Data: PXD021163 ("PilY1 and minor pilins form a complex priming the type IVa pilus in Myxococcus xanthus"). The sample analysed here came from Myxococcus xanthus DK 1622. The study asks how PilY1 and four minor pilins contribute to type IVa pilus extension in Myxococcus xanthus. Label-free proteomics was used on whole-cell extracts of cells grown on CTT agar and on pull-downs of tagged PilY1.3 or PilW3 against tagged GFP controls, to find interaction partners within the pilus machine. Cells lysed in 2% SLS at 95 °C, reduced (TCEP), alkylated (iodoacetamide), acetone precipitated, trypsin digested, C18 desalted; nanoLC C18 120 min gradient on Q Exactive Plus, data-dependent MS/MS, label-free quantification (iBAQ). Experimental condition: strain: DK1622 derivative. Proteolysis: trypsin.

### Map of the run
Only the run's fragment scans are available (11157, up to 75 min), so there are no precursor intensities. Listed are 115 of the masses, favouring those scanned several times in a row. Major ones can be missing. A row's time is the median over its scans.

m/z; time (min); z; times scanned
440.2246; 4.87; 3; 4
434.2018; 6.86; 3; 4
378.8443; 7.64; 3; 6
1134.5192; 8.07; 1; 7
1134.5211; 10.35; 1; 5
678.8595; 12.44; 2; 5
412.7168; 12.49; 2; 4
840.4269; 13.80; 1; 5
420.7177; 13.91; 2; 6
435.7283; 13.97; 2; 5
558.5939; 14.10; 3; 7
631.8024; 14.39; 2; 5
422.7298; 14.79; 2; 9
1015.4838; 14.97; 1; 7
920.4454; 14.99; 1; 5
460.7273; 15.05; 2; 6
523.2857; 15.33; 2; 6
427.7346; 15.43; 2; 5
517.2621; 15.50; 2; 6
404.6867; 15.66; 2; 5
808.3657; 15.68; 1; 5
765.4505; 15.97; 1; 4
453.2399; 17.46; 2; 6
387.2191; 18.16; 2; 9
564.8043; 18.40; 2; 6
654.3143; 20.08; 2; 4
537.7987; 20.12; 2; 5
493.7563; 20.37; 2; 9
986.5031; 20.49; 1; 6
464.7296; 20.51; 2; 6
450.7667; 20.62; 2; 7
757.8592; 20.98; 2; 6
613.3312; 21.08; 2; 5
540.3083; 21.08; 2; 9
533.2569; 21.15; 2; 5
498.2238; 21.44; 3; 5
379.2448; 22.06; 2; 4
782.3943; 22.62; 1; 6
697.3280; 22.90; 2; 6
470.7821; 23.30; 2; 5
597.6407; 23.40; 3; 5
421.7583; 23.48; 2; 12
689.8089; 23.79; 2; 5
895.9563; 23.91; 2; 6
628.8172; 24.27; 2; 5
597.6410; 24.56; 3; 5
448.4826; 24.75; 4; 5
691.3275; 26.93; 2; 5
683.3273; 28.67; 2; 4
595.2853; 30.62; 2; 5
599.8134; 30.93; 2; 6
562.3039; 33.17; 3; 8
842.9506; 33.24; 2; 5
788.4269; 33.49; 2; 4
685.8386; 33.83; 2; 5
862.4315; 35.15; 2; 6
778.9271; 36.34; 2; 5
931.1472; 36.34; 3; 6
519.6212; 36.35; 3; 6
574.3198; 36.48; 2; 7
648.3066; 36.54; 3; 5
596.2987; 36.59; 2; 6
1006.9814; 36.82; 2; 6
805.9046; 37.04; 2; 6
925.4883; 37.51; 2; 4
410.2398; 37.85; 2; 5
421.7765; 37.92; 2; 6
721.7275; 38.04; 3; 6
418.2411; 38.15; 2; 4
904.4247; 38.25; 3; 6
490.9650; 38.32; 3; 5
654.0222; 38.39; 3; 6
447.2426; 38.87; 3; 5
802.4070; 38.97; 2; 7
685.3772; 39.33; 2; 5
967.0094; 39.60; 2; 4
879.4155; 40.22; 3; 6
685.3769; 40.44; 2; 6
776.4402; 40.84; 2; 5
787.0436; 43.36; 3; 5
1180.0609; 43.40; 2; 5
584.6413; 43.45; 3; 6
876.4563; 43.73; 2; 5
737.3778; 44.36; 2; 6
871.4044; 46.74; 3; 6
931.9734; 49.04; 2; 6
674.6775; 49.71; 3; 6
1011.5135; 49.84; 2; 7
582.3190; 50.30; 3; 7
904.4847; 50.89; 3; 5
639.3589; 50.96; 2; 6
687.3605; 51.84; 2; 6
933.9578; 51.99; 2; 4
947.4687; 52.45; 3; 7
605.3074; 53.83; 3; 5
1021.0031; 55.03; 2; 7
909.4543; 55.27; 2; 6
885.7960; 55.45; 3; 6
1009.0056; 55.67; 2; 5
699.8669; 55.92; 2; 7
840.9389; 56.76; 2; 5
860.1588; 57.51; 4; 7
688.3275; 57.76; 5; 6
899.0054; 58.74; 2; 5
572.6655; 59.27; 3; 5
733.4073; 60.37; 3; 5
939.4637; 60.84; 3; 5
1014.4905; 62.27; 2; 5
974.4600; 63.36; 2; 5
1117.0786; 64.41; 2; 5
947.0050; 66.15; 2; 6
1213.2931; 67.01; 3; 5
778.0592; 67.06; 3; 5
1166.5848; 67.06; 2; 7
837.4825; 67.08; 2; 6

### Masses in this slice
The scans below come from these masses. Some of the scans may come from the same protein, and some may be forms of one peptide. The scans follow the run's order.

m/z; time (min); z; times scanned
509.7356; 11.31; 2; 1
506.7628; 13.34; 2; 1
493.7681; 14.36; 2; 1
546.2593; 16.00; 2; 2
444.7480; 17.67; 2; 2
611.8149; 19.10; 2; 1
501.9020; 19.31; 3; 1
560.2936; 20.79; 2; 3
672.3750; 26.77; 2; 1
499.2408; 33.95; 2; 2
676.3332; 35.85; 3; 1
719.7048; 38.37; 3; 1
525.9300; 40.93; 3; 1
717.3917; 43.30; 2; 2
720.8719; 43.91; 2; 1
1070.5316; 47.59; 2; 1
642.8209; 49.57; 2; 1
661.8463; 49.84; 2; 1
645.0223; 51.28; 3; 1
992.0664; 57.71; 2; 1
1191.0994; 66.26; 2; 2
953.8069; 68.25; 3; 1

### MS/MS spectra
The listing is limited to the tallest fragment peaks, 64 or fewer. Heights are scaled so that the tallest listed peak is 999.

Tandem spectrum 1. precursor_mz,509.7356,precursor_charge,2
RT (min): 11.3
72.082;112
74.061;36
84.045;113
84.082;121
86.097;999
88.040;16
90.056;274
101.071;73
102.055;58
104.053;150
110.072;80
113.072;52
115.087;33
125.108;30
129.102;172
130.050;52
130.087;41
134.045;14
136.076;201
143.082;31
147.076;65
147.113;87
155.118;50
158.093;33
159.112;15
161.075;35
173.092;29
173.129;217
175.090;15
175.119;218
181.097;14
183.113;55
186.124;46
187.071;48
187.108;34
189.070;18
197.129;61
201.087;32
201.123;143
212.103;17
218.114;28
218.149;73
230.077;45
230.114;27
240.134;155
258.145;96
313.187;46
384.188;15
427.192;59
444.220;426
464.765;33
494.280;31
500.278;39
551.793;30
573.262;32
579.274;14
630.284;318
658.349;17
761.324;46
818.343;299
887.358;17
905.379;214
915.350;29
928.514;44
Sequences that fit:
#1 LSGMGEPGDR | confident, 99%
Source protein: Chaperone protein DnaJ (dnaJ, Q1DEA7)
Ion assignments:
m/z 84.045: imm E-H2O
m/z 86.097: imm L/I
m/z 88.040: imm D
m/z 102.055: imm E
m/z 104.053: imm M
m/z 158.093: y1-NH3+
m/z 161.075: internal GM-CO
m/z 173.129: a2+
m/z 175.119: y1+
m/z 183.113: b2-H2O+
m/z 187.071: internal GE
m/z 189.070: internal GM
m/z 201.123: b2+
m/z 240.134: b3-H2O+
m/z 258.145: b3+
m/z 427.192: y4-NH3+
m/z 444.220: y4+
m/z 573.262: y5+
m/z 630.284: y6+
m/z 761.324: y7+
m/z 818.343: y8+
m/z 905.379: y9+

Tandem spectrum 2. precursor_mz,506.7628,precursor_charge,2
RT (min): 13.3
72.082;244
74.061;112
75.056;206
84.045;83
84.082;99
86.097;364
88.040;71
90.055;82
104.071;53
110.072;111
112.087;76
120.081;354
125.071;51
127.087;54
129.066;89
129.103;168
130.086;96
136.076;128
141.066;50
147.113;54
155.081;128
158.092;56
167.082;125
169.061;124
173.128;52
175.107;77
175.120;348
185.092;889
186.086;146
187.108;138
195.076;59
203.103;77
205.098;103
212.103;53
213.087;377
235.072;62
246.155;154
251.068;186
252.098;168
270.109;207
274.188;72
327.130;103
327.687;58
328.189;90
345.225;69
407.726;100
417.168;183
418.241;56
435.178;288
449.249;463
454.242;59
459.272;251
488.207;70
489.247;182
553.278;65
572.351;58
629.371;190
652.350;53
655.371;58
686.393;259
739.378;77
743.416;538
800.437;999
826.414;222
Sequences that fit:
#1 DPGGGGINVAR | confident, 99%
Source protein: 6-phosphofructokinase (pfkB, Q1D9T1)
Ion assignments:
m/z 72.082: imm V
m/z 86.097: imm L/I
m/z 88.040: a1+
m/z 112.087: imm R-NH3
m/z 127.087: internal PG-CO
m/z 155.081: internal PG
m/z 158.092: y1-NH3+
m/z 175.120: y1+
m/z 185.092: a2+
m/z 195.076: b2-H2O+
m/z 212.103: internal PGG
m/z 213.087: b2+
m/z 246.155: y2+
m/z 252.098: b3-H2O+
m/z 270.109: b3+
m/z 327.130: b4+
m/z 345.225: y3+
m/z 449.249: y10++
m/z 459.272: y4+
m/z 572.351: y5+
m/z 629.371: y6+
m/z 686.393: y7+
m/z 743.416: y8+
m/z 800.437: y9+

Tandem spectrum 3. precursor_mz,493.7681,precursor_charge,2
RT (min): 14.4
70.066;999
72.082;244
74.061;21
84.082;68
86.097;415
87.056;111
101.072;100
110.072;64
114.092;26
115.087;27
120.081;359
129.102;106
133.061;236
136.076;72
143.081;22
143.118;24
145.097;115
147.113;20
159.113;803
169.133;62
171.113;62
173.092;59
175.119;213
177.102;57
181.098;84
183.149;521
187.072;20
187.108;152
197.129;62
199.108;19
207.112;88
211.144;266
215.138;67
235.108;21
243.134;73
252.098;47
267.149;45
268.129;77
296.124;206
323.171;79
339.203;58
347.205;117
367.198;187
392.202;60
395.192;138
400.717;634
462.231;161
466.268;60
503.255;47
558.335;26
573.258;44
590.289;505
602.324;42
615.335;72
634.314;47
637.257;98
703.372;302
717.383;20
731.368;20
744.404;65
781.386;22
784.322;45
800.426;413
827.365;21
Sequences that fit:
#1 SVPLQDATR | confident, 99%
Source protein: 6-phosphofructokinase (pfkB, Q1D9T1)
Ion assignments:
m/z 70.066: imm P
m/z 72.082: imm V
m/z 74.061: imm T
m/z 86.097: imm L/I
m/z 101.072: imm Q
m/z 145.097: internal AT-CO
m/z 159.113: a2+
m/z 169.133: internal VP-CO
m/z 173.092: internal AT
m/z 175.119: y1+
m/z 183.149: internal PL-CO
m/z 187.072: internal DA
m/z 187.108: b2+
m/z 197.129: internal VP
m/z 211.144: internal PL
m/z 339.203: internal PLQ
m/z 347.205: y3+
m/z 392.202: y7-NH3++
m/z 400.717: y7++
m/z 462.231: y4+
m/z 573.258: y5-NH3+
m/z 590.289: y5+
m/z 703.372: y6+
m/z 800.426: y7+

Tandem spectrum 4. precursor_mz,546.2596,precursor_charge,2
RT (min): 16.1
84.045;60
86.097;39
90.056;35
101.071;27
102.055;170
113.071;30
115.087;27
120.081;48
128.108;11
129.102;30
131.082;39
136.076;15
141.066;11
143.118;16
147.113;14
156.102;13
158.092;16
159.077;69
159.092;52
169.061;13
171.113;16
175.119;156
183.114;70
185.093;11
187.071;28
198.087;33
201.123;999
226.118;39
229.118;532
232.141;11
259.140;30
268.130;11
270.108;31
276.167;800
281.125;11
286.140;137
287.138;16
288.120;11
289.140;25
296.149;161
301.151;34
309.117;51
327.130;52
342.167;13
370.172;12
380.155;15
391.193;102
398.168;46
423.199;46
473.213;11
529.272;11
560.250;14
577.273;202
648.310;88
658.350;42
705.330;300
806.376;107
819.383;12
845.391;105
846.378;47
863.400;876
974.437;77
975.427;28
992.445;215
Sequences that fit:
#1 VEGTGAWDTR | confident, 99%
Source protein: PorV/PorQ family protein (MXAN_1424, Q1DCE2)
Ion assignments:
m/z 84.045: imm E-H2O
m/z 102.055: imm E
m/z 131.082: internal GT-CO
m/z 141.066: internal GT-H2O
m/z 158.092: y1-NH3+
m/z 159.077: internal GT
m/z 159.092: imm W
m/z 169.061: internal EG-H2O
m/z 175.119: y1+
m/z 187.071: internal EG
m/z 201.123: a2+
m/z 229.118: b2+
m/z 259.140: y2-NH3+
m/z 268.130: b3-H2O+
m/z 270.108: internal EGT-H2O
m/z 276.167: y2+
m/z 286.140: b3+
m/z 288.120: internal EGT
m/z 391.193: y3+
m/z 423.199: y8-H2O++
m/z 560.250: y4-NH3+
m/z 577.273: y4+
m/z 648.310: y5+
m/z 705.330: y6+
m/z 806.376: y7+
m/z 845.391: y8-H2O+
m/z 846.378: y8-NH3+
m/z 863.400: y8+
m/z 974.437: y9-H2O+
m/z 992.445: y9+

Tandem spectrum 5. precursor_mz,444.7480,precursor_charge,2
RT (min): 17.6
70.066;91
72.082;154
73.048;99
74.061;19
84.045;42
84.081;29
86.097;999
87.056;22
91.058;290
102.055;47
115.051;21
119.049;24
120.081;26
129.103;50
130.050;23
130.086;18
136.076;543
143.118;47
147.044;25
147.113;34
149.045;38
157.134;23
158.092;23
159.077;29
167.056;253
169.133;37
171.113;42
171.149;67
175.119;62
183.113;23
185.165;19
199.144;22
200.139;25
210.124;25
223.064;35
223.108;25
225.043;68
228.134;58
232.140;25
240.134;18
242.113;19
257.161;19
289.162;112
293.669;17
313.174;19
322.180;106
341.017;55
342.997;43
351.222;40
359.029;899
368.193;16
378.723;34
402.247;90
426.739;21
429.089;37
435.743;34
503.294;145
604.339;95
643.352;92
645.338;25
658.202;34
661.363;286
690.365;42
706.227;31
Sequences that fit:
#1 GGLGTTLGGR | confident, 99%
Source protein: TolB protein protein (MXAN_2422, Q1D9N1)
Ion assignments:
m/z 74.061: imm T
m/z 86.097: imm L/I
m/z 87.056: a2+
m/z 115.051: b2+
m/z 158.092: y1-NH3+
m/z 175.119: y1+
m/z 200.139: a3+
m/z 210.124: b3-H2O+
m/z 228.134: b3+
m/z 232.140: y2+
m/z 289.162: y3+
m/z 293.669: y6-H2O++
m/z 322.180: y7-H2O++
m/z 368.193: b5-H2O+
m/z 378.723: y8-H2O++
m/z 402.247: y4+
m/z 435.743: precursor-H2O++
m/z 503.294: y5+
m/z 604.339: y6+
m/z 643.352: y7-H2O+
m/z 661.363: y7+

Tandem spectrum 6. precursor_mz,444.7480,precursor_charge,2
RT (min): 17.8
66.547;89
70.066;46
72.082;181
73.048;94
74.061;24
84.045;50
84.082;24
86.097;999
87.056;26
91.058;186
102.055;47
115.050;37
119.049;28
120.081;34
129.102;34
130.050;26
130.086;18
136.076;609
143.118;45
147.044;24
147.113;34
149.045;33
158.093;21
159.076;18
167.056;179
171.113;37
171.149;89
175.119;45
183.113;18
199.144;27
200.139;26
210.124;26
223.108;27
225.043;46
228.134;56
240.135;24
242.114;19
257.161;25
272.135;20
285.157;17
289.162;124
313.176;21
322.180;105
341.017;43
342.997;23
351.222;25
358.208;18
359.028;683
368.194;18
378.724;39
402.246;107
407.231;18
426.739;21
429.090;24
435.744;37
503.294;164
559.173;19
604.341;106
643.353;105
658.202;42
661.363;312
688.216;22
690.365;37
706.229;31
Same precursor as scan 5 and at about the same time. Shared peaks include scan 5's b2+, b3+, y1+, y3+, y4+, y5+, y6+ and y7+.
Sequences that fit:
#1 GGLGTTLGGR | confident, 99%
Source protein: TolB protein protein (MXAN_2422, Q1D9N1)
Ion assignments:
m/z 74.061: imm T
m/z 86.097: imm L/I
m/z 87.056: a2+
m/z 115.050: b2+
m/z 143.118: internal GL-CO
m/z 158.093: y1-NH3+
m/z 159.076: internal GT
m/z 171.113: internal GL
m/z 175.119: y1+
m/z 200.139: a3+
m/z 210.124: b3-H2O+
m/z 228.134: b3+
m/z 257.161: a4+
m/z 272.135: y3-NH3+
m/z 285.157: b4+
m/z 289.162: y3+
m/z 322.180: y7-H2O++
m/z 368.194: b5-H2O+
m/z 378.724: y8-H2O++
m/z 402.246: y4+
m/z 407.231: y9-H2O++
m/z 435.744: precursor-H2O++
m/z 503.294: y5+
m/z 604.341: y6+
m/z 643.353: y7-H2O+
m/z 661.363: y7+

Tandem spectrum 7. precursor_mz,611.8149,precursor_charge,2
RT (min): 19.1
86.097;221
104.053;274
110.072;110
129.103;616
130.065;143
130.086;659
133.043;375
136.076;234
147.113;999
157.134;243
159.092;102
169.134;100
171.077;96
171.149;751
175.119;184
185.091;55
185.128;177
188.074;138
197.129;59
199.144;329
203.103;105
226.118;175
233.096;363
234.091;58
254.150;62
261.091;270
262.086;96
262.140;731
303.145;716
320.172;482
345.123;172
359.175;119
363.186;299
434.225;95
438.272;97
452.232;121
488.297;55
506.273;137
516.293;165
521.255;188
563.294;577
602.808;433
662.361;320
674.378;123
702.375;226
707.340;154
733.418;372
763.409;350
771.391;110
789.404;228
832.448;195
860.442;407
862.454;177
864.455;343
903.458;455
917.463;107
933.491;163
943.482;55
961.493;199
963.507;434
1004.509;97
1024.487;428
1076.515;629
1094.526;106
Sequences that fit:
#1 YRPVWSATDK | confident, 99%
Source protein: Uncharacterized protein (MXAN_4157, Q1D4U1)
Ion assignments:
m/z 129.103: y1-H2O+
m/z 130.086: y1-NH3+
m/z 136.076: imm Y
m/z 147.113: y1+
m/z 159.092: imm W
m/z 169.134: internal PV-CO
m/z 197.129: internal PV
m/z 262.140: y2+
m/z 303.145: b2-NH3+
m/z 320.172: b2+
m/z 363.186: y3+
m/z 434.225: y4+
m/z 452.232: y8++
m/z 488.297: a4+
m/z 516.293: b4+
m/z 521.255: y5+
m/z 602.808: precursor-H2O++
m/z 674.378: a5+
m/z 702.375: b5+
m/z 707.340: y6+
m/z 771.391: b6-H2O+
m/z 789.404: b6+
m/z 832.448: a7+
m/z 860.442: b7+
m/z 903.458: y8+
m/z 933.491: a8+
m/z 943.482: b8-H2O+
m/z 961.493: b8+
m/z 1076.515: b9+

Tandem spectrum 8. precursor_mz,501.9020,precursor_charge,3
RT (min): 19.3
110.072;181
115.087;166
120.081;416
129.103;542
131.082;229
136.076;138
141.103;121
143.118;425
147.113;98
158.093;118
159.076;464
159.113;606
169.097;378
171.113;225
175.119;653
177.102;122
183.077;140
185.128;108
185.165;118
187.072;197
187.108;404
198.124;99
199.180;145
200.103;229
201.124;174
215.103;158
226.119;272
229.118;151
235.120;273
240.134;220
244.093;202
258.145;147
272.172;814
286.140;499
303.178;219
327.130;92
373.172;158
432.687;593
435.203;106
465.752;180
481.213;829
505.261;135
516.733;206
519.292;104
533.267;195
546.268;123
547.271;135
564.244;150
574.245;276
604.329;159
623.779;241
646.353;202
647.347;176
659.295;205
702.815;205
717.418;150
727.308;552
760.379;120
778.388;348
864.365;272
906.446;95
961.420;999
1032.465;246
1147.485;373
Sequences that fit:
#1 VSAVDAPHYEMER | confident, 99%
Source protein: Lipoprotein (MXAN_0793, Q1DE67)
Ion assignments:
m/z 110.072: imm H
m/z 131.082: internal SA-CO
m/z 136.076: imm Y
m/z 143.118: internal AV-CO
m/z 158.093: y1-NH3+
m/z 159.076: internal SA
m/z 159.113: a2+
m/z 169.097: b2-H2O+
m/z 171.113: internal AV
m/z 175.119: y1+
m/z 187.072: internal DA
m/z 187.108: b2+
m/z 215.103: internal VD
m/z 235.120: internal PH
m/z 240.134: b3-H2O+
m/z 258.145: b3+
m/z 286.140: internal AVD
m/z 373.172: internal SAVD
m/z 432.687: y6++
m/z 435.203: y3+
m/z 481.213: y7++
m/z 516.733: y8++
m/z 564.244: y4+
m/z 574.245: y9++
m/z 623.779: y10++
m/z 659.295: y11++
m/z 702.815: y12++
m/z 727.308: y5+
m/z 864.365: y6+
m/z 961.420: y7+
m/z 1032.465: y8+
m/z 1147.485: y9+

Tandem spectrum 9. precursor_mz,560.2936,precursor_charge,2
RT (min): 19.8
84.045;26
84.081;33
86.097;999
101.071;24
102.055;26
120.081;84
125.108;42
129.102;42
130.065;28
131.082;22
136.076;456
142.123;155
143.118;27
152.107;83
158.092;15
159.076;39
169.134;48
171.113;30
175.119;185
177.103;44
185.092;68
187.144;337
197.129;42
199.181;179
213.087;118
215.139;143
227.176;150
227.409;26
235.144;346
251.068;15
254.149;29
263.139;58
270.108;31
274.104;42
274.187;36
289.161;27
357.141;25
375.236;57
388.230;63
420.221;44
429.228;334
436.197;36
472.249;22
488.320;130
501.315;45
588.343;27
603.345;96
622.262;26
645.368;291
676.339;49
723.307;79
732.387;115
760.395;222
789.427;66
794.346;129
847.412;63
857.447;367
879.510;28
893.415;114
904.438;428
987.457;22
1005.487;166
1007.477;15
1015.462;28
Sequences that fit:
#1 VYPDGSIVNR | fairly confident, 90%
Ion assignments:
m/z 86.097: imm L/I
m/z 136.076: imm Y
m/z 158.092: y1-NH3+
m/z 175.119: y1+
m/z 185.092: internal PD-CO
m/z 213.087: internal PD
m/z 235.144: a2+
m/z 263.139: b2+
m/z 270.108: internal PDG
m/z 289.161: y2+
m/z 357.141: internal PDGS
m/z 388.230: y3+
m/z 420.221: y8-H2O++
m/z 429.228: y8++
m/z 501.315: y4+
m/z 588.343: y5+
m/z 645.368: y6+
m/z 760.395: y7+
m/z 857.447: y8+
Probably mixed in: LTGDEDLTVR [z=2] - b2+ 215.139, y2+ 274.187, y3+ 375.236, y4+ 488.320, y5+ 603.345, y6+ 732.387, y7+ 847.412, y8+ 904.438, y9+ 1005.487

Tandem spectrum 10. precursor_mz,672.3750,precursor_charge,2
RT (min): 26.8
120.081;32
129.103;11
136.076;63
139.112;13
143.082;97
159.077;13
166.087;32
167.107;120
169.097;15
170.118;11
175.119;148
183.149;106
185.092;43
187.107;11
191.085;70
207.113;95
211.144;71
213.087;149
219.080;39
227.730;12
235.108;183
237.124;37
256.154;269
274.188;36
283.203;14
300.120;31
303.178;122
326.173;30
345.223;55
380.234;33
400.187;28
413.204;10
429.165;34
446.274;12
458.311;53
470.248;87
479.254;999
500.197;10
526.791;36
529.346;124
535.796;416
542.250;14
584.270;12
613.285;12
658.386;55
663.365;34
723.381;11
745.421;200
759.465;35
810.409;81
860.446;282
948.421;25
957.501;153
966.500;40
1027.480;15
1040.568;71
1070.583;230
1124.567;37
Sequences that fit: not identified

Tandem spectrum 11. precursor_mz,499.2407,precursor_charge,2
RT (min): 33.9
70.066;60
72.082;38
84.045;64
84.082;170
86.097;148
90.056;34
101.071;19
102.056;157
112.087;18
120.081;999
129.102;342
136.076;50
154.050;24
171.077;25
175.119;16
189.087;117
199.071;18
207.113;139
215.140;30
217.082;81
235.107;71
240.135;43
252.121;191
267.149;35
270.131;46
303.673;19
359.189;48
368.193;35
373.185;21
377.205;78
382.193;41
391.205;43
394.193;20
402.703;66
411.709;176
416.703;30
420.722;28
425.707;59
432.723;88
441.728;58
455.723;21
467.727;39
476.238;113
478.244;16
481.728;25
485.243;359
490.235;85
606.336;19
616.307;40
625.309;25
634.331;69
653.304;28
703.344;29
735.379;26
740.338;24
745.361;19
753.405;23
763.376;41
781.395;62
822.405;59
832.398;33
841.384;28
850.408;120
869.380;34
Sequences that fit: no reliable match

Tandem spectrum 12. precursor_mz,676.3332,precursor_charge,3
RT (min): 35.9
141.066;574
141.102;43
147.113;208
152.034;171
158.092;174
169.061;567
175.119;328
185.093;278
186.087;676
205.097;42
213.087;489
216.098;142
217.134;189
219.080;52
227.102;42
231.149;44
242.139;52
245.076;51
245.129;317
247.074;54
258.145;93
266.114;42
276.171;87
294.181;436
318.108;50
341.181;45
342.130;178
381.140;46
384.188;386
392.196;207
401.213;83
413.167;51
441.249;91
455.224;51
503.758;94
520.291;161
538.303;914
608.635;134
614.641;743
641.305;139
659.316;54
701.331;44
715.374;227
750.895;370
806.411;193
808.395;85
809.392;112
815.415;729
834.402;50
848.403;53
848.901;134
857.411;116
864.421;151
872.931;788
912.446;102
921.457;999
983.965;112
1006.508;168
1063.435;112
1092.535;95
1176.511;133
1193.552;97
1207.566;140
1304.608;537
Sequences that fit:
#1 ANPDEASYRDELKPFFK | confident, 99%
Source protein: Uncharacterized protein (MXAN_4157, Q1D4U1)
Ion assignments:
m/z 147.113: y1+
m/z 158.092: a2+
m/z 169.061: b2-NH3+
m/z 185.093: internal PD-CO
m/z 186.087: b2+
m/z 213.087: internal PD
m/z 217.134: internal PF-CO
m/z 245.076: internal DE
m/z 245.129: internal PF
m/z 266.114: b3-NH3+
m/z 276.171: y2-H2O+
m/z 294.181: y2+
m/z 342.130: internal PDE
m/z 381.140: b4-NH3+
m/z 392.196: internal PFF
m/z 413.167: internal PDEA
m/z 441.249: y3+
m/z 520.291: y4-H2O+
m/z 538.303: y4+
m/z 614.641: y15+++
m/z 715.374: y11++
m/z 750.895: y12++
m/z 806.411: y13-H2O++
m/z 815.415: y13++
m/z 864.421: y14-NH3++
m/z 872.931: y14++
m/z 912.446: y15-H2O++
m/z 921.457: y15++

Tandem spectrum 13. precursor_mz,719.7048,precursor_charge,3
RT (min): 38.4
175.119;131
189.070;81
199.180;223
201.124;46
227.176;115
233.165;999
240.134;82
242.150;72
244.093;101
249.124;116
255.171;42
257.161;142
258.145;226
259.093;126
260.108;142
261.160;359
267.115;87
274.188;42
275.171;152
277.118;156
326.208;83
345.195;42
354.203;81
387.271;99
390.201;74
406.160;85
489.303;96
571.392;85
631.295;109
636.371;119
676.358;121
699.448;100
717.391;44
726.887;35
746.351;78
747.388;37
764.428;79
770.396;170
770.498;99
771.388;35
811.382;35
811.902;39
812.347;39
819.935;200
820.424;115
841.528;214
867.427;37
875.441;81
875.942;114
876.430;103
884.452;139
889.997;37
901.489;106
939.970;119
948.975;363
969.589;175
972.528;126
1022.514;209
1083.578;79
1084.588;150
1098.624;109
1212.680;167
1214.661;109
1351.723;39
Sequences that fit:
#1 LFEEVSTHELAHQFTIQK | confident, 99%
Source protein: TolB protein protein (MXAN_2422, Q1D9N1)
Ion assignments:
m/z 233.165: a2+
m/z 242.150: internal IQ
m/z 249.124: internal FT
m/z 257.161: y2-H2O+
m/z 258.145: y2-NH3+
m/z 259.093: internal EE
m/z 261.160: b2+
m/z 275.171: y2+
m/z 277.118: internal FE
m/z 390.201: b3+
m/z 406.160: internal FEE
m/z 489.303: y4+
m/z 636.371: y5+
m/z 676.358: y11++
m/z 726.887: y12++
m/z 764.428: y6+
m/z 770.396: y13++
m/z 819.935: y14++
m/z 875.441: y15-H2O++
m/z 875.942: y15-NH3++
m/z 876.430: b15-H2O++
m/z 884.452: y15++
m/z 901.489: y7+
m/z 939.970: y16-H2O++
m/z 948.975: y16++
m/z 972.528: y8+
m/z 1022.514: y17++
m/z 1214.661: y10+
m/z 1351.723: y11+

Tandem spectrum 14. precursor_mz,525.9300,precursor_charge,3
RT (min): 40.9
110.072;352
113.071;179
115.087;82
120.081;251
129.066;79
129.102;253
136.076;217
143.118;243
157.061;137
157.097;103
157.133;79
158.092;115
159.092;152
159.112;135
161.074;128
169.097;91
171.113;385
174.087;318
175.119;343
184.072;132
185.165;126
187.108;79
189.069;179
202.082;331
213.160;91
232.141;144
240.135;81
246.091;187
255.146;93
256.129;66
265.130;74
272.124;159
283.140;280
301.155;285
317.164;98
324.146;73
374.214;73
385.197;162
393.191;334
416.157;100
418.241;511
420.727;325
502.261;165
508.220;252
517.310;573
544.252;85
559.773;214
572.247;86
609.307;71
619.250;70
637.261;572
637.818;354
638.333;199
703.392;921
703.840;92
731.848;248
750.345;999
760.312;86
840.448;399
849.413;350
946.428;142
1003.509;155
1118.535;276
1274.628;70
Sequences that fit:
#1 LGMGVDYHWVSVGR | confident, 99%
Source protein: PorV/PorQ family protein (MXAN_1424, Q1DCE2)
Ion assignments:
m/z 110.072: imm H
m/z 129.102: internal GV-CO
m/z 136.076: imm Y
m/z 143.118: a2+
m/z 157.097: internal GV
m/z 158.092: y1-NH3+
m/z 159.092: imm W
m/z 159.112: internal VS-CO
m/z 161.074: internal GM-CO
m/z 169.097: internal VS-H2O
m/z 171.113: b2+
m/z 175.119: y1+
m/z 187.108: internal VS
m/z 189.069: internal GM
m/z 232.141: y2+
m/z 246.091: internal GMG
m/z 272.124: internal GVD
m/z 324.146: internal HW
m/z 416.157: internal DYH
m/z 418.241: y4+
m/z 420.727: y7++
m/z 502.261: y8++
m/z 517.310: y5+
m/z 559.773: y9++
m/z 609.307: y10++
m/z 637.818: y11++
m/z 703.392: y6+
m/z 731.848: y13++
m/z 840.448: y7+
m/z 1003.509: y8+
m/z 1118.535: y9+
m/z 1274.628: y11+

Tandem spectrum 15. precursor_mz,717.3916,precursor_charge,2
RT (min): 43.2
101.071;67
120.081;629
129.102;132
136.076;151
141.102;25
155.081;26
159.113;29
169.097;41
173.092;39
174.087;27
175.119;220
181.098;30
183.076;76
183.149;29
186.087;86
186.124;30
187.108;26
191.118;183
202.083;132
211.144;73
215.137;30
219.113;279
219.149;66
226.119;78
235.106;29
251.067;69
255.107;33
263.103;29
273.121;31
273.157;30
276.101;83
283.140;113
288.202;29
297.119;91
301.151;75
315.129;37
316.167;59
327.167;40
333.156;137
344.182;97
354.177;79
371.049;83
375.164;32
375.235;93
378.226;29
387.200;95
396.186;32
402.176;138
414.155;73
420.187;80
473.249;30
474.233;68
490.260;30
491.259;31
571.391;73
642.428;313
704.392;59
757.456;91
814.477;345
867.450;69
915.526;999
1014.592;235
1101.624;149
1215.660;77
Sequences that fit:
#1 FANSVTGDAGLILR | confident, 99%
Source protein: PorV/PorQ family protein (MXAN_1424, Q1DCE2)
Ion assignments:
m/z 120.081: imm F
m/z 159.113: internal SV-CO
m/z 169.097: internal SV-H2O
m/z 174.087: internal NS-CO
m/z 175.119: y1+
m/z 186.087: internal AN
m/z 187.108: internal SV
m/z 191.118: a2+
m/z 202.083: internal NS
m/z 219.113: b2+
m/z 255.107: internal ANS-H2O
m/z 273.121: internal ANS
m/z 283.140: internal NSV-H2O
m/z 288.202: y2+
m/z 301.151: internal NSV
m/z 333.156: b3+
m/z 402.176: b4-H2O+
m/z 420.187: b4+
m/z 571.391: y5+
m/z 642.428: y6+
m/z 757.456: y7+
m/z 814.477: y8+
m/z 915.526: y9+
m/z 1014.592: y10+
m/z 1101.624: y11+
m/z 1215.660: y12+

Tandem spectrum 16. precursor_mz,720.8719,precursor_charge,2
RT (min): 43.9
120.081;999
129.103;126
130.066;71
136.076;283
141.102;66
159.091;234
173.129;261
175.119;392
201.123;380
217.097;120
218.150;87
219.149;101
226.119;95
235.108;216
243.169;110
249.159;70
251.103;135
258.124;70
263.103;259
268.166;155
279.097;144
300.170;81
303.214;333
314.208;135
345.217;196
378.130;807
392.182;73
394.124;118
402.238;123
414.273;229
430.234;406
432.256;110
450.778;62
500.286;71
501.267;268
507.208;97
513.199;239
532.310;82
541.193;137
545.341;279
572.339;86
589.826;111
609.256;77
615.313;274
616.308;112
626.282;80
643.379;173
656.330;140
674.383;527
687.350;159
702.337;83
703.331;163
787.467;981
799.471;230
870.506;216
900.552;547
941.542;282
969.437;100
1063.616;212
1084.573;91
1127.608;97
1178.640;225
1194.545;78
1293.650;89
Sequences that fit:
#1 FDDYLLELEKR | confident, 99%
Source protein: Uncharacterized protein (MXAN_4157, Q1D4U1)
Ion assignments:
m/z 120.081: imm F
m/z 136.076: imm Y
m/z 175.119: y1+
m/z 235.108: a2+
m/z 251.103: internal DY-CO
m/z 263.103: b2+
m/z 279.097: internal DY
m/z 303.214: y2+
m/z 378.130: b3+
m/z 392.182: internal DYL
m/z 394.124: internal DDY
m/z 432.256: y3+
m/z 450.778: y7++
m/z 507.208: internal DDYL
m/z 513.199: a4+
m/z 532.310: y8++
m/z 541.193: b4+
m/z 545.341: y4+
m/z 589.826: y9++
m/z 674.383: y5+
m/z 787.467: y6+
m/z 900.552: y7+
m/z 1063.616: y8+
m/z 1178.640: y9+

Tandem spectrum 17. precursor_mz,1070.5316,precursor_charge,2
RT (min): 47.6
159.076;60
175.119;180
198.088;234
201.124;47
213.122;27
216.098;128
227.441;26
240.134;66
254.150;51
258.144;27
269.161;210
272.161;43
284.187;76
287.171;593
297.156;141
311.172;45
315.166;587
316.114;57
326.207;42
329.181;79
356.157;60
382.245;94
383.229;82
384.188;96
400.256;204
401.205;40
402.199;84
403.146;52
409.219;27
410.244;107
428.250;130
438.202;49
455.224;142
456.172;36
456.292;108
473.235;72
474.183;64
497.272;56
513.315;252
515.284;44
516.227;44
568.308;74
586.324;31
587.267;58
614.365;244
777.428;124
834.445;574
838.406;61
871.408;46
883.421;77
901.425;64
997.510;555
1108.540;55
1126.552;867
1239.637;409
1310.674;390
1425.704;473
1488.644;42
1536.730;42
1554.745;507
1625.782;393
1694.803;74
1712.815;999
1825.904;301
Sequences that fit:
#1 GTGVISAEDAIEYGYTGPALR | confident, 99%
Source protein: NADH-quinone oxidoreductase subunit D (nuoD, Q1D8S7)
Ion assignments:
m/z 159.076: b2+
m/z 175.119: y1+
m/z 198.088: b3-H2O+
m/z 201.124: internal IS
m/z 216.098: b3+
m/z 240.134: internal TGV-H2O
m/z 254.150: internal ISA-H2O
m/z 258.144: internal TGV
m/z 272.161: internal ISA
m/z 287.171: a4+
m/z 297.156: b4-H2O+
m/z 315.166: b4+
m/z 316.114: internal AED
m/z 400.256: a5+
m/z 401.205: internal ISAE
m/z 403.146: internal SAED
m/z 410.244: b5-H2O+
m/z 428.250: b5+
m/z 456.292: y4+
m/z 497.272: b6-H2O+
m/z 513.315: y5+
m/z 515.284: b6+
m/z 568.308: b7-H2O+
m/z 586.324: b7+
m/z 614.365: y6+
m/z 777.428: y7+
m/z 834.445: y8+
m/z 883.421: b10-H2O+
m/z 901.425: b10+
m/z 997.510: y9+
m/z 1108.540: y10-H2O+
m/z 1126.552: y10+
m/z 1239.637: y11+
m/z 1310.674: y12+
m/z 1425.704: y13+
m/z 1536.730: y14-H2O+
m/z 1554.745: y14+
m/z 1625.782: y15+
m/z 1694.803: y16-H2O+
m/z 1712.815: y16+
m/z 1825.904: y17+

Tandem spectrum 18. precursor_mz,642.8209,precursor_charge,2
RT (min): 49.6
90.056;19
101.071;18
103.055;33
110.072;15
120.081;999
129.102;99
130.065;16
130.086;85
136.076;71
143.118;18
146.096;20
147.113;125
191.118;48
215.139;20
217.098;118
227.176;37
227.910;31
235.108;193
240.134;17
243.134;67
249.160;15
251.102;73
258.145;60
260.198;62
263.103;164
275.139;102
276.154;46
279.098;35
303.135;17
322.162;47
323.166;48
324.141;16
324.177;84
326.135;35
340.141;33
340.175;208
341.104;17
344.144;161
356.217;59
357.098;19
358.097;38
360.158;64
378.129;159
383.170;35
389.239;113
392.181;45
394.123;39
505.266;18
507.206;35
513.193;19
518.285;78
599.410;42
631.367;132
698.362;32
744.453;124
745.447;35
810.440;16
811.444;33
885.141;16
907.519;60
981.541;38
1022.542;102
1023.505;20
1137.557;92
Compared with scan 16, this peptide measures about 156.10 Da lighter. Recurring here: scan 16's b2+ and b3+. Shifted by that mass: scan 16's y2+ to 147.113 (y1+ here), y3+ to 276.154 (y2+ here), y4+ to 389.239 (y3+ here), y5+ to 518.285 (y4+ here), y6+ to 631.367 (y5+ here).
Sequences that fit:
#1 FDDYLLELEK | confident, 99%
Source protein: Uncharacterized protein (MXAN_4157, Q1D4U1)
Ion assignments:
m/z 120.081: imm F
m/z 129.102: y1-H2O+
m/z 130.086: y1-NH3+
m/z 136.076: imm Y
m/z 147.113: y1+
m/z 215.139: internal LE-CO
m/z 227.176: internal LL
m/z 235.108: a2+
m/z 243.134: internal LE
m/z 251.102: internal DY-CO
m/z 258.145: y2-H2O+
m/z 263.103: b2+
m/z 276.154: y2+
m/z 279.098: internal DY
m/z 356.217: internal LLE
m/z 378.129: b3+
m/z 389.239: y3+
m/z 392.181: internal DYL
m/z 394.123: internal DDY
m/z 505.266: internal DYLL
m/z 507.206: internal DDYL
m/z 518.285: y4+
m/z 631.367: y5+
m/z 744.453: y6+
m/z 907.519: y7+
m/z 1022.542: y8+
m/z 1137.557: y9+

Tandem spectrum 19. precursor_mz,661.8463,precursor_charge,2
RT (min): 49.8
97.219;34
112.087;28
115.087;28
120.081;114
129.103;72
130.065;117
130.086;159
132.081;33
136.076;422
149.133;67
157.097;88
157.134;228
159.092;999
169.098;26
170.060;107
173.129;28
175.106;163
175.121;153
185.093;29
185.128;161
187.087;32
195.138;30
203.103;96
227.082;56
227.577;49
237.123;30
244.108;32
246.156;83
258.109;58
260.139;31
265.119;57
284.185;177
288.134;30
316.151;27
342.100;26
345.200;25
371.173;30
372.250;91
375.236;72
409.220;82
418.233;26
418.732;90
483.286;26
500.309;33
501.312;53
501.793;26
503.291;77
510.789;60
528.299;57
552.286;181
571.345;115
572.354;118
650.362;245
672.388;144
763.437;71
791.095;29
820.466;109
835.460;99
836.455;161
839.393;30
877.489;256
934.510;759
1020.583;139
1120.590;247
Sequences that fit:
#1 TTWGGGIFQSLR | confident, 99%
Source protein: TolB protein protein (MXAN_2422, Q1D9N1)
Ion assignments:
m/z 112.087: imm R-NH3
m/z 120.081: imm F
m/z 159.092: imm W
m/z 175.106: a2+
m/z 175.121: y1+
m/z 185.093: b2-H2O+
m/z 203.103: b2+
m/z 244.108: internal WG
m/z 260.139: internal TW-CO
m/z 288.134: internal TW
m/z 371.173: b3-H2O+
m/z 375.236: y3+
m/z 503.291: y4+
m/z 552.286: y10-NH3++
m/z 650.362: y5+
m/z 820.466: y7+
m/z 877.489: y8+
m/z 934.510: y9+
m/z 1120.590: y10+

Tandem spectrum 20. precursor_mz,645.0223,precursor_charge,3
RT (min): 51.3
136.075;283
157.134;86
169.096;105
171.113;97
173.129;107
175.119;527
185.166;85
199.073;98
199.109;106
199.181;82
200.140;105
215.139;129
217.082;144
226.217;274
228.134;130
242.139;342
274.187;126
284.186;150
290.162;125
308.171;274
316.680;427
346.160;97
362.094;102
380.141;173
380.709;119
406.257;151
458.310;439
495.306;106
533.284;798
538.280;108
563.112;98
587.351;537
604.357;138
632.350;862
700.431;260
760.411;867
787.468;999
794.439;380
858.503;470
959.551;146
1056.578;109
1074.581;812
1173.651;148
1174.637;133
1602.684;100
Sequences that fit:
#1 HGLPAGVQVDTASLEALVR | confident, 99%
Source protein: Alpha-2-macroglobulin domain-containing protein (MXAN_0813, Q1DE47)
Ion assignments:
m/z 169.096: internal PA
m/z 171.113: internal GL
m/z 175.119: y1+
m/z 199.073: internal DT-H2O
m/z 200.140: internal VQ-CO
m/z 217.082: internal DT
m/z 228.134: internal VQ
m/z 274.187: y2+
m/z 290.162: b3-H2O+
m/z 308.171: b3+
m/z 316.680: b7++
m/z 380.709: b8++
m/z 458.310: y4+
m/z 533.284: b6+
m/z 538.280: b11++
m/z 587.351: y5+
m/z 604.357: a7+
m/z 632.350: b7+
m/z 700.431: y6+
m/z 760.411: b8+
m/z 787.468: y7+
m/z 858.503: y8+
m/z 959.551: y9+
m/z 1056.578: y10-H2O+
m/z 1074.581: y10+
m/z 1173.651: y11+

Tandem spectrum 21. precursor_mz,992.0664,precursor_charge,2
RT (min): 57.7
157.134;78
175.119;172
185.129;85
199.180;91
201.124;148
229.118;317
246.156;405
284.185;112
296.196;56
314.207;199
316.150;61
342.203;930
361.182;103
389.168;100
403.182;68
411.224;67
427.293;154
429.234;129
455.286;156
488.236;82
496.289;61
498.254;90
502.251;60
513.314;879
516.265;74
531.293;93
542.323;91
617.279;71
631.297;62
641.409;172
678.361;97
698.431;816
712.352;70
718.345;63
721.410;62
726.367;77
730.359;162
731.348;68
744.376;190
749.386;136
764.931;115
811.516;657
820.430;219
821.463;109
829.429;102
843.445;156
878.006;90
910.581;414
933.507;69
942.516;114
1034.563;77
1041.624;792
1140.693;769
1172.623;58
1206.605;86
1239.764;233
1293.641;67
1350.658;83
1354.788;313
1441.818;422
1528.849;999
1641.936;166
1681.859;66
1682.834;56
Sequences that fit:
#1 LDIISSDVVMVLGKPQIR | confident, 99%
Source protein: Uncharacterized protein (MXAN_4157, Q1D4U1)
Ion assignments:
m/z 175.119: y1+
m/z 201.124: a2+
m/z 229.118: b2+
m/z 314.207: a3+
m/z 342.203: b3+
m/z 389.168: internal SSDV
m/z 403.182: internal ISSD
m/z 427.293: a4+
m/z 429.234: internal DIIS
m/z 455.286: b4+
m/z 496.289: y4-NH3+
m/z 513.314: y4+
m/z 542.323: b5+
m/z 641.409: y5+
m/z 698.431: y6+
m/z 721.410: y13++
m/z 726.367: b7-H2O+
m/z 744.376: b7+
m/z 764.931: y14++
m/z 811.516: y7+
m/z 843.445: b8+
m/z 878.006: y16++
m/z 910.581: y8+
m/z 942.516: b9+
m/z 1041.624: y9+
m/z 1140.693: y10+
m/z 1172.623: b11+
m/z 1239.764: y11+
m/z 1354.788: y12+
m/z 1441.818: y13+
m/z 1528.849: y14+
m/z 1641.936: y15+

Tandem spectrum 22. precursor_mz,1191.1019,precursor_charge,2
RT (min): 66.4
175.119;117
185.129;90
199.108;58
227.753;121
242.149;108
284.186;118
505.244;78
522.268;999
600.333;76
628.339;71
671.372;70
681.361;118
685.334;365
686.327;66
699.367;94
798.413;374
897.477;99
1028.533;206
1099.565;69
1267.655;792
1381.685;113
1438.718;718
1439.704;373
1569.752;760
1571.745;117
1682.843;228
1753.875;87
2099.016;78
Sequences that fit:
#1 ALGLGTDAIMGNPAAMVLYPSYR | confident, 99%
Source protein: PorV/PorQ family protein (MXAN_1424, Q1DCE2)
Ion assignments:
m/z 175.119: y1+
m/z 185.129: b2+
m/z 242.149: b3+
m/z 505.244: y4-NH3+
m/z 522.268: y4+
m/z 600.333: a7+
m/z 628.339: b7+
m/z 671.372: a8+
m/z 681.361: b8-H2O+
m/z 685.334: y5+
m/z 699.367: b8+
m/z 798.413: y6+
m/z 897.477: y7+
m/z 1028.533: y8+
m/z 1099.565: y9+
m/z 1267.655: y11+
m/z 1381.685: y12+
m/z 1438.718: y13+
m/z 1569.752: y14+
m/z 1682.843: y15+
m/z 1753.875: y16+

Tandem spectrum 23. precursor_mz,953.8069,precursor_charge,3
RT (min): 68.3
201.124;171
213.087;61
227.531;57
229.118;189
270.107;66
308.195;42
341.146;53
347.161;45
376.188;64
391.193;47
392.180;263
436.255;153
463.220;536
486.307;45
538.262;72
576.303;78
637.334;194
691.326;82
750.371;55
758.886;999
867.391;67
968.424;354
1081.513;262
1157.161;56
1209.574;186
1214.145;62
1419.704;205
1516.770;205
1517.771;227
Sequences that fit:
#1 DIYAIDLQAGPDAPPLQLTDDVFSER | confident, 99%
Source protein: TolB protein protein (MXAN_2422, Q1D9N1)
Ion assignments:
m/z 201.124: a2+
m/z 213.087: internal PD
m/z 229.118: b2+
m/z 270.107: internal GPD
m/z 308.195: internal PPL
m/z 341.146: internal AGPD
m/z 391.193: y3+
m/z 392.180: b3+
m/z 436.255: internal PPLQ
m/z 463.220: b4+
m/z 538.262: y4+
m/z 576.303: b5+
m/z 637.334: y5+
m/z 691.326: b6+
m/z 750.371: y13-NH3++
m/z 758.886: y13++
m/z 867.391: y7+
m/z 968.424: y8+
m/z 1081.513: y9+
m/z 1209.574: y10+
m/z 1419.704: y12+
m/z 1516.770: y13+
m/z 1517.771: y13+ iso1

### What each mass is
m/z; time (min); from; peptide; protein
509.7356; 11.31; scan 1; LSGMGEPGDR; dnaJ
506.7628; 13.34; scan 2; DPGGGGINVAR; pfkB
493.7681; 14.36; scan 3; SVPLQDATR; pfkB
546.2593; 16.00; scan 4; VEGTGAWDTR; PorV/PorQ family protein (Q1DCE2)
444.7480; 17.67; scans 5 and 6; GGLGTTLGGR; TolB protein protein (Q1D9N1)
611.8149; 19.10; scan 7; YRPVWSATDK; Uncharacterized protein (Q1D4U1)
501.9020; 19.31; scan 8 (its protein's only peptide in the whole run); VSAVDAPHYEMER; Lipoprotein (Q1DE67) (rests on one peptide)
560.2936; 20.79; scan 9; VYPDGSIVNR; -
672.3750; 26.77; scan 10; unknown; -
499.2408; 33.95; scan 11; unknown; -
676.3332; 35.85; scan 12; ANPDEASYRDELKPFFK; Uncharacterized protein (Q1D4U1)
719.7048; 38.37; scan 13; LFEEVSTHELAHQFTIQK; TolB protein protein (Q1D9N1)
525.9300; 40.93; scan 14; LGMGVDYHWVSVGR; PorV/PorQ family protein (Q1DCE2)
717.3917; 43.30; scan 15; FANSVTGDAGLILR; PorV/PorQ family protein (Q1DCE2)
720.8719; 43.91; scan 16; FDDYLLELEKR; Uncharacterized protein (Q1D4U1)
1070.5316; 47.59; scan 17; GTGVISAEDAIEYGYTGPALR; nuoD
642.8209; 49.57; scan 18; FDDYLLELEK; Uncharacterized protein (Q1D4U1)
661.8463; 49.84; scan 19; TTWGGGIFQSLR; TolB protein protein (Q1D9N1)
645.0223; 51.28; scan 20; HGLPAGVQVDTASLEALVR; Alpha-2-macroglobulin domain-containing protein (Q1DE47)
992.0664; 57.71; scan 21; LDIISSDVVMVLGKPQIR; Uncharacterized protein (Q1D4U1)
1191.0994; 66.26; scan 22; ALGLGTDAIMGNPAAMVLYPSYR; PorV/PorQ family protein (Q1DCE2)
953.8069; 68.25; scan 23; DIYAIDLQAGPDAPPLQLTDDVFSER; TolB protein protein (Q1D9N1)

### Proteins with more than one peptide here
- Scans 2 and 3: 2 peptides of 6-phosphofructokinase (pfkB, Q1D9T1). These scans cover residues 36-46 and 82-90 of its 315 residues.
- Scans 4, 14, 15 and 22: 4 peptides of PorV/PorQ family protein (MXAN_1424, Q1DCE2). These scans cover residues 42-74, 92-105 and 144-157 of its 282 residues.
- Scans 5, 6, 13, 19 and 23: 4 peptides of TolB protein protein (MXAN_2422, Q1D9N1). These scans cover residues 316-333, 655-680, 892-903 and 1056-1065 of its 1225 residues.
- Scans 7, 12, 16, 18 and 21: 5 peptides of Uncharacterized protein (MXAN_4157, Q1D4U1). These scans cover residues 79-95, 114-124, 156-165 and 169-186 of its 329 residues.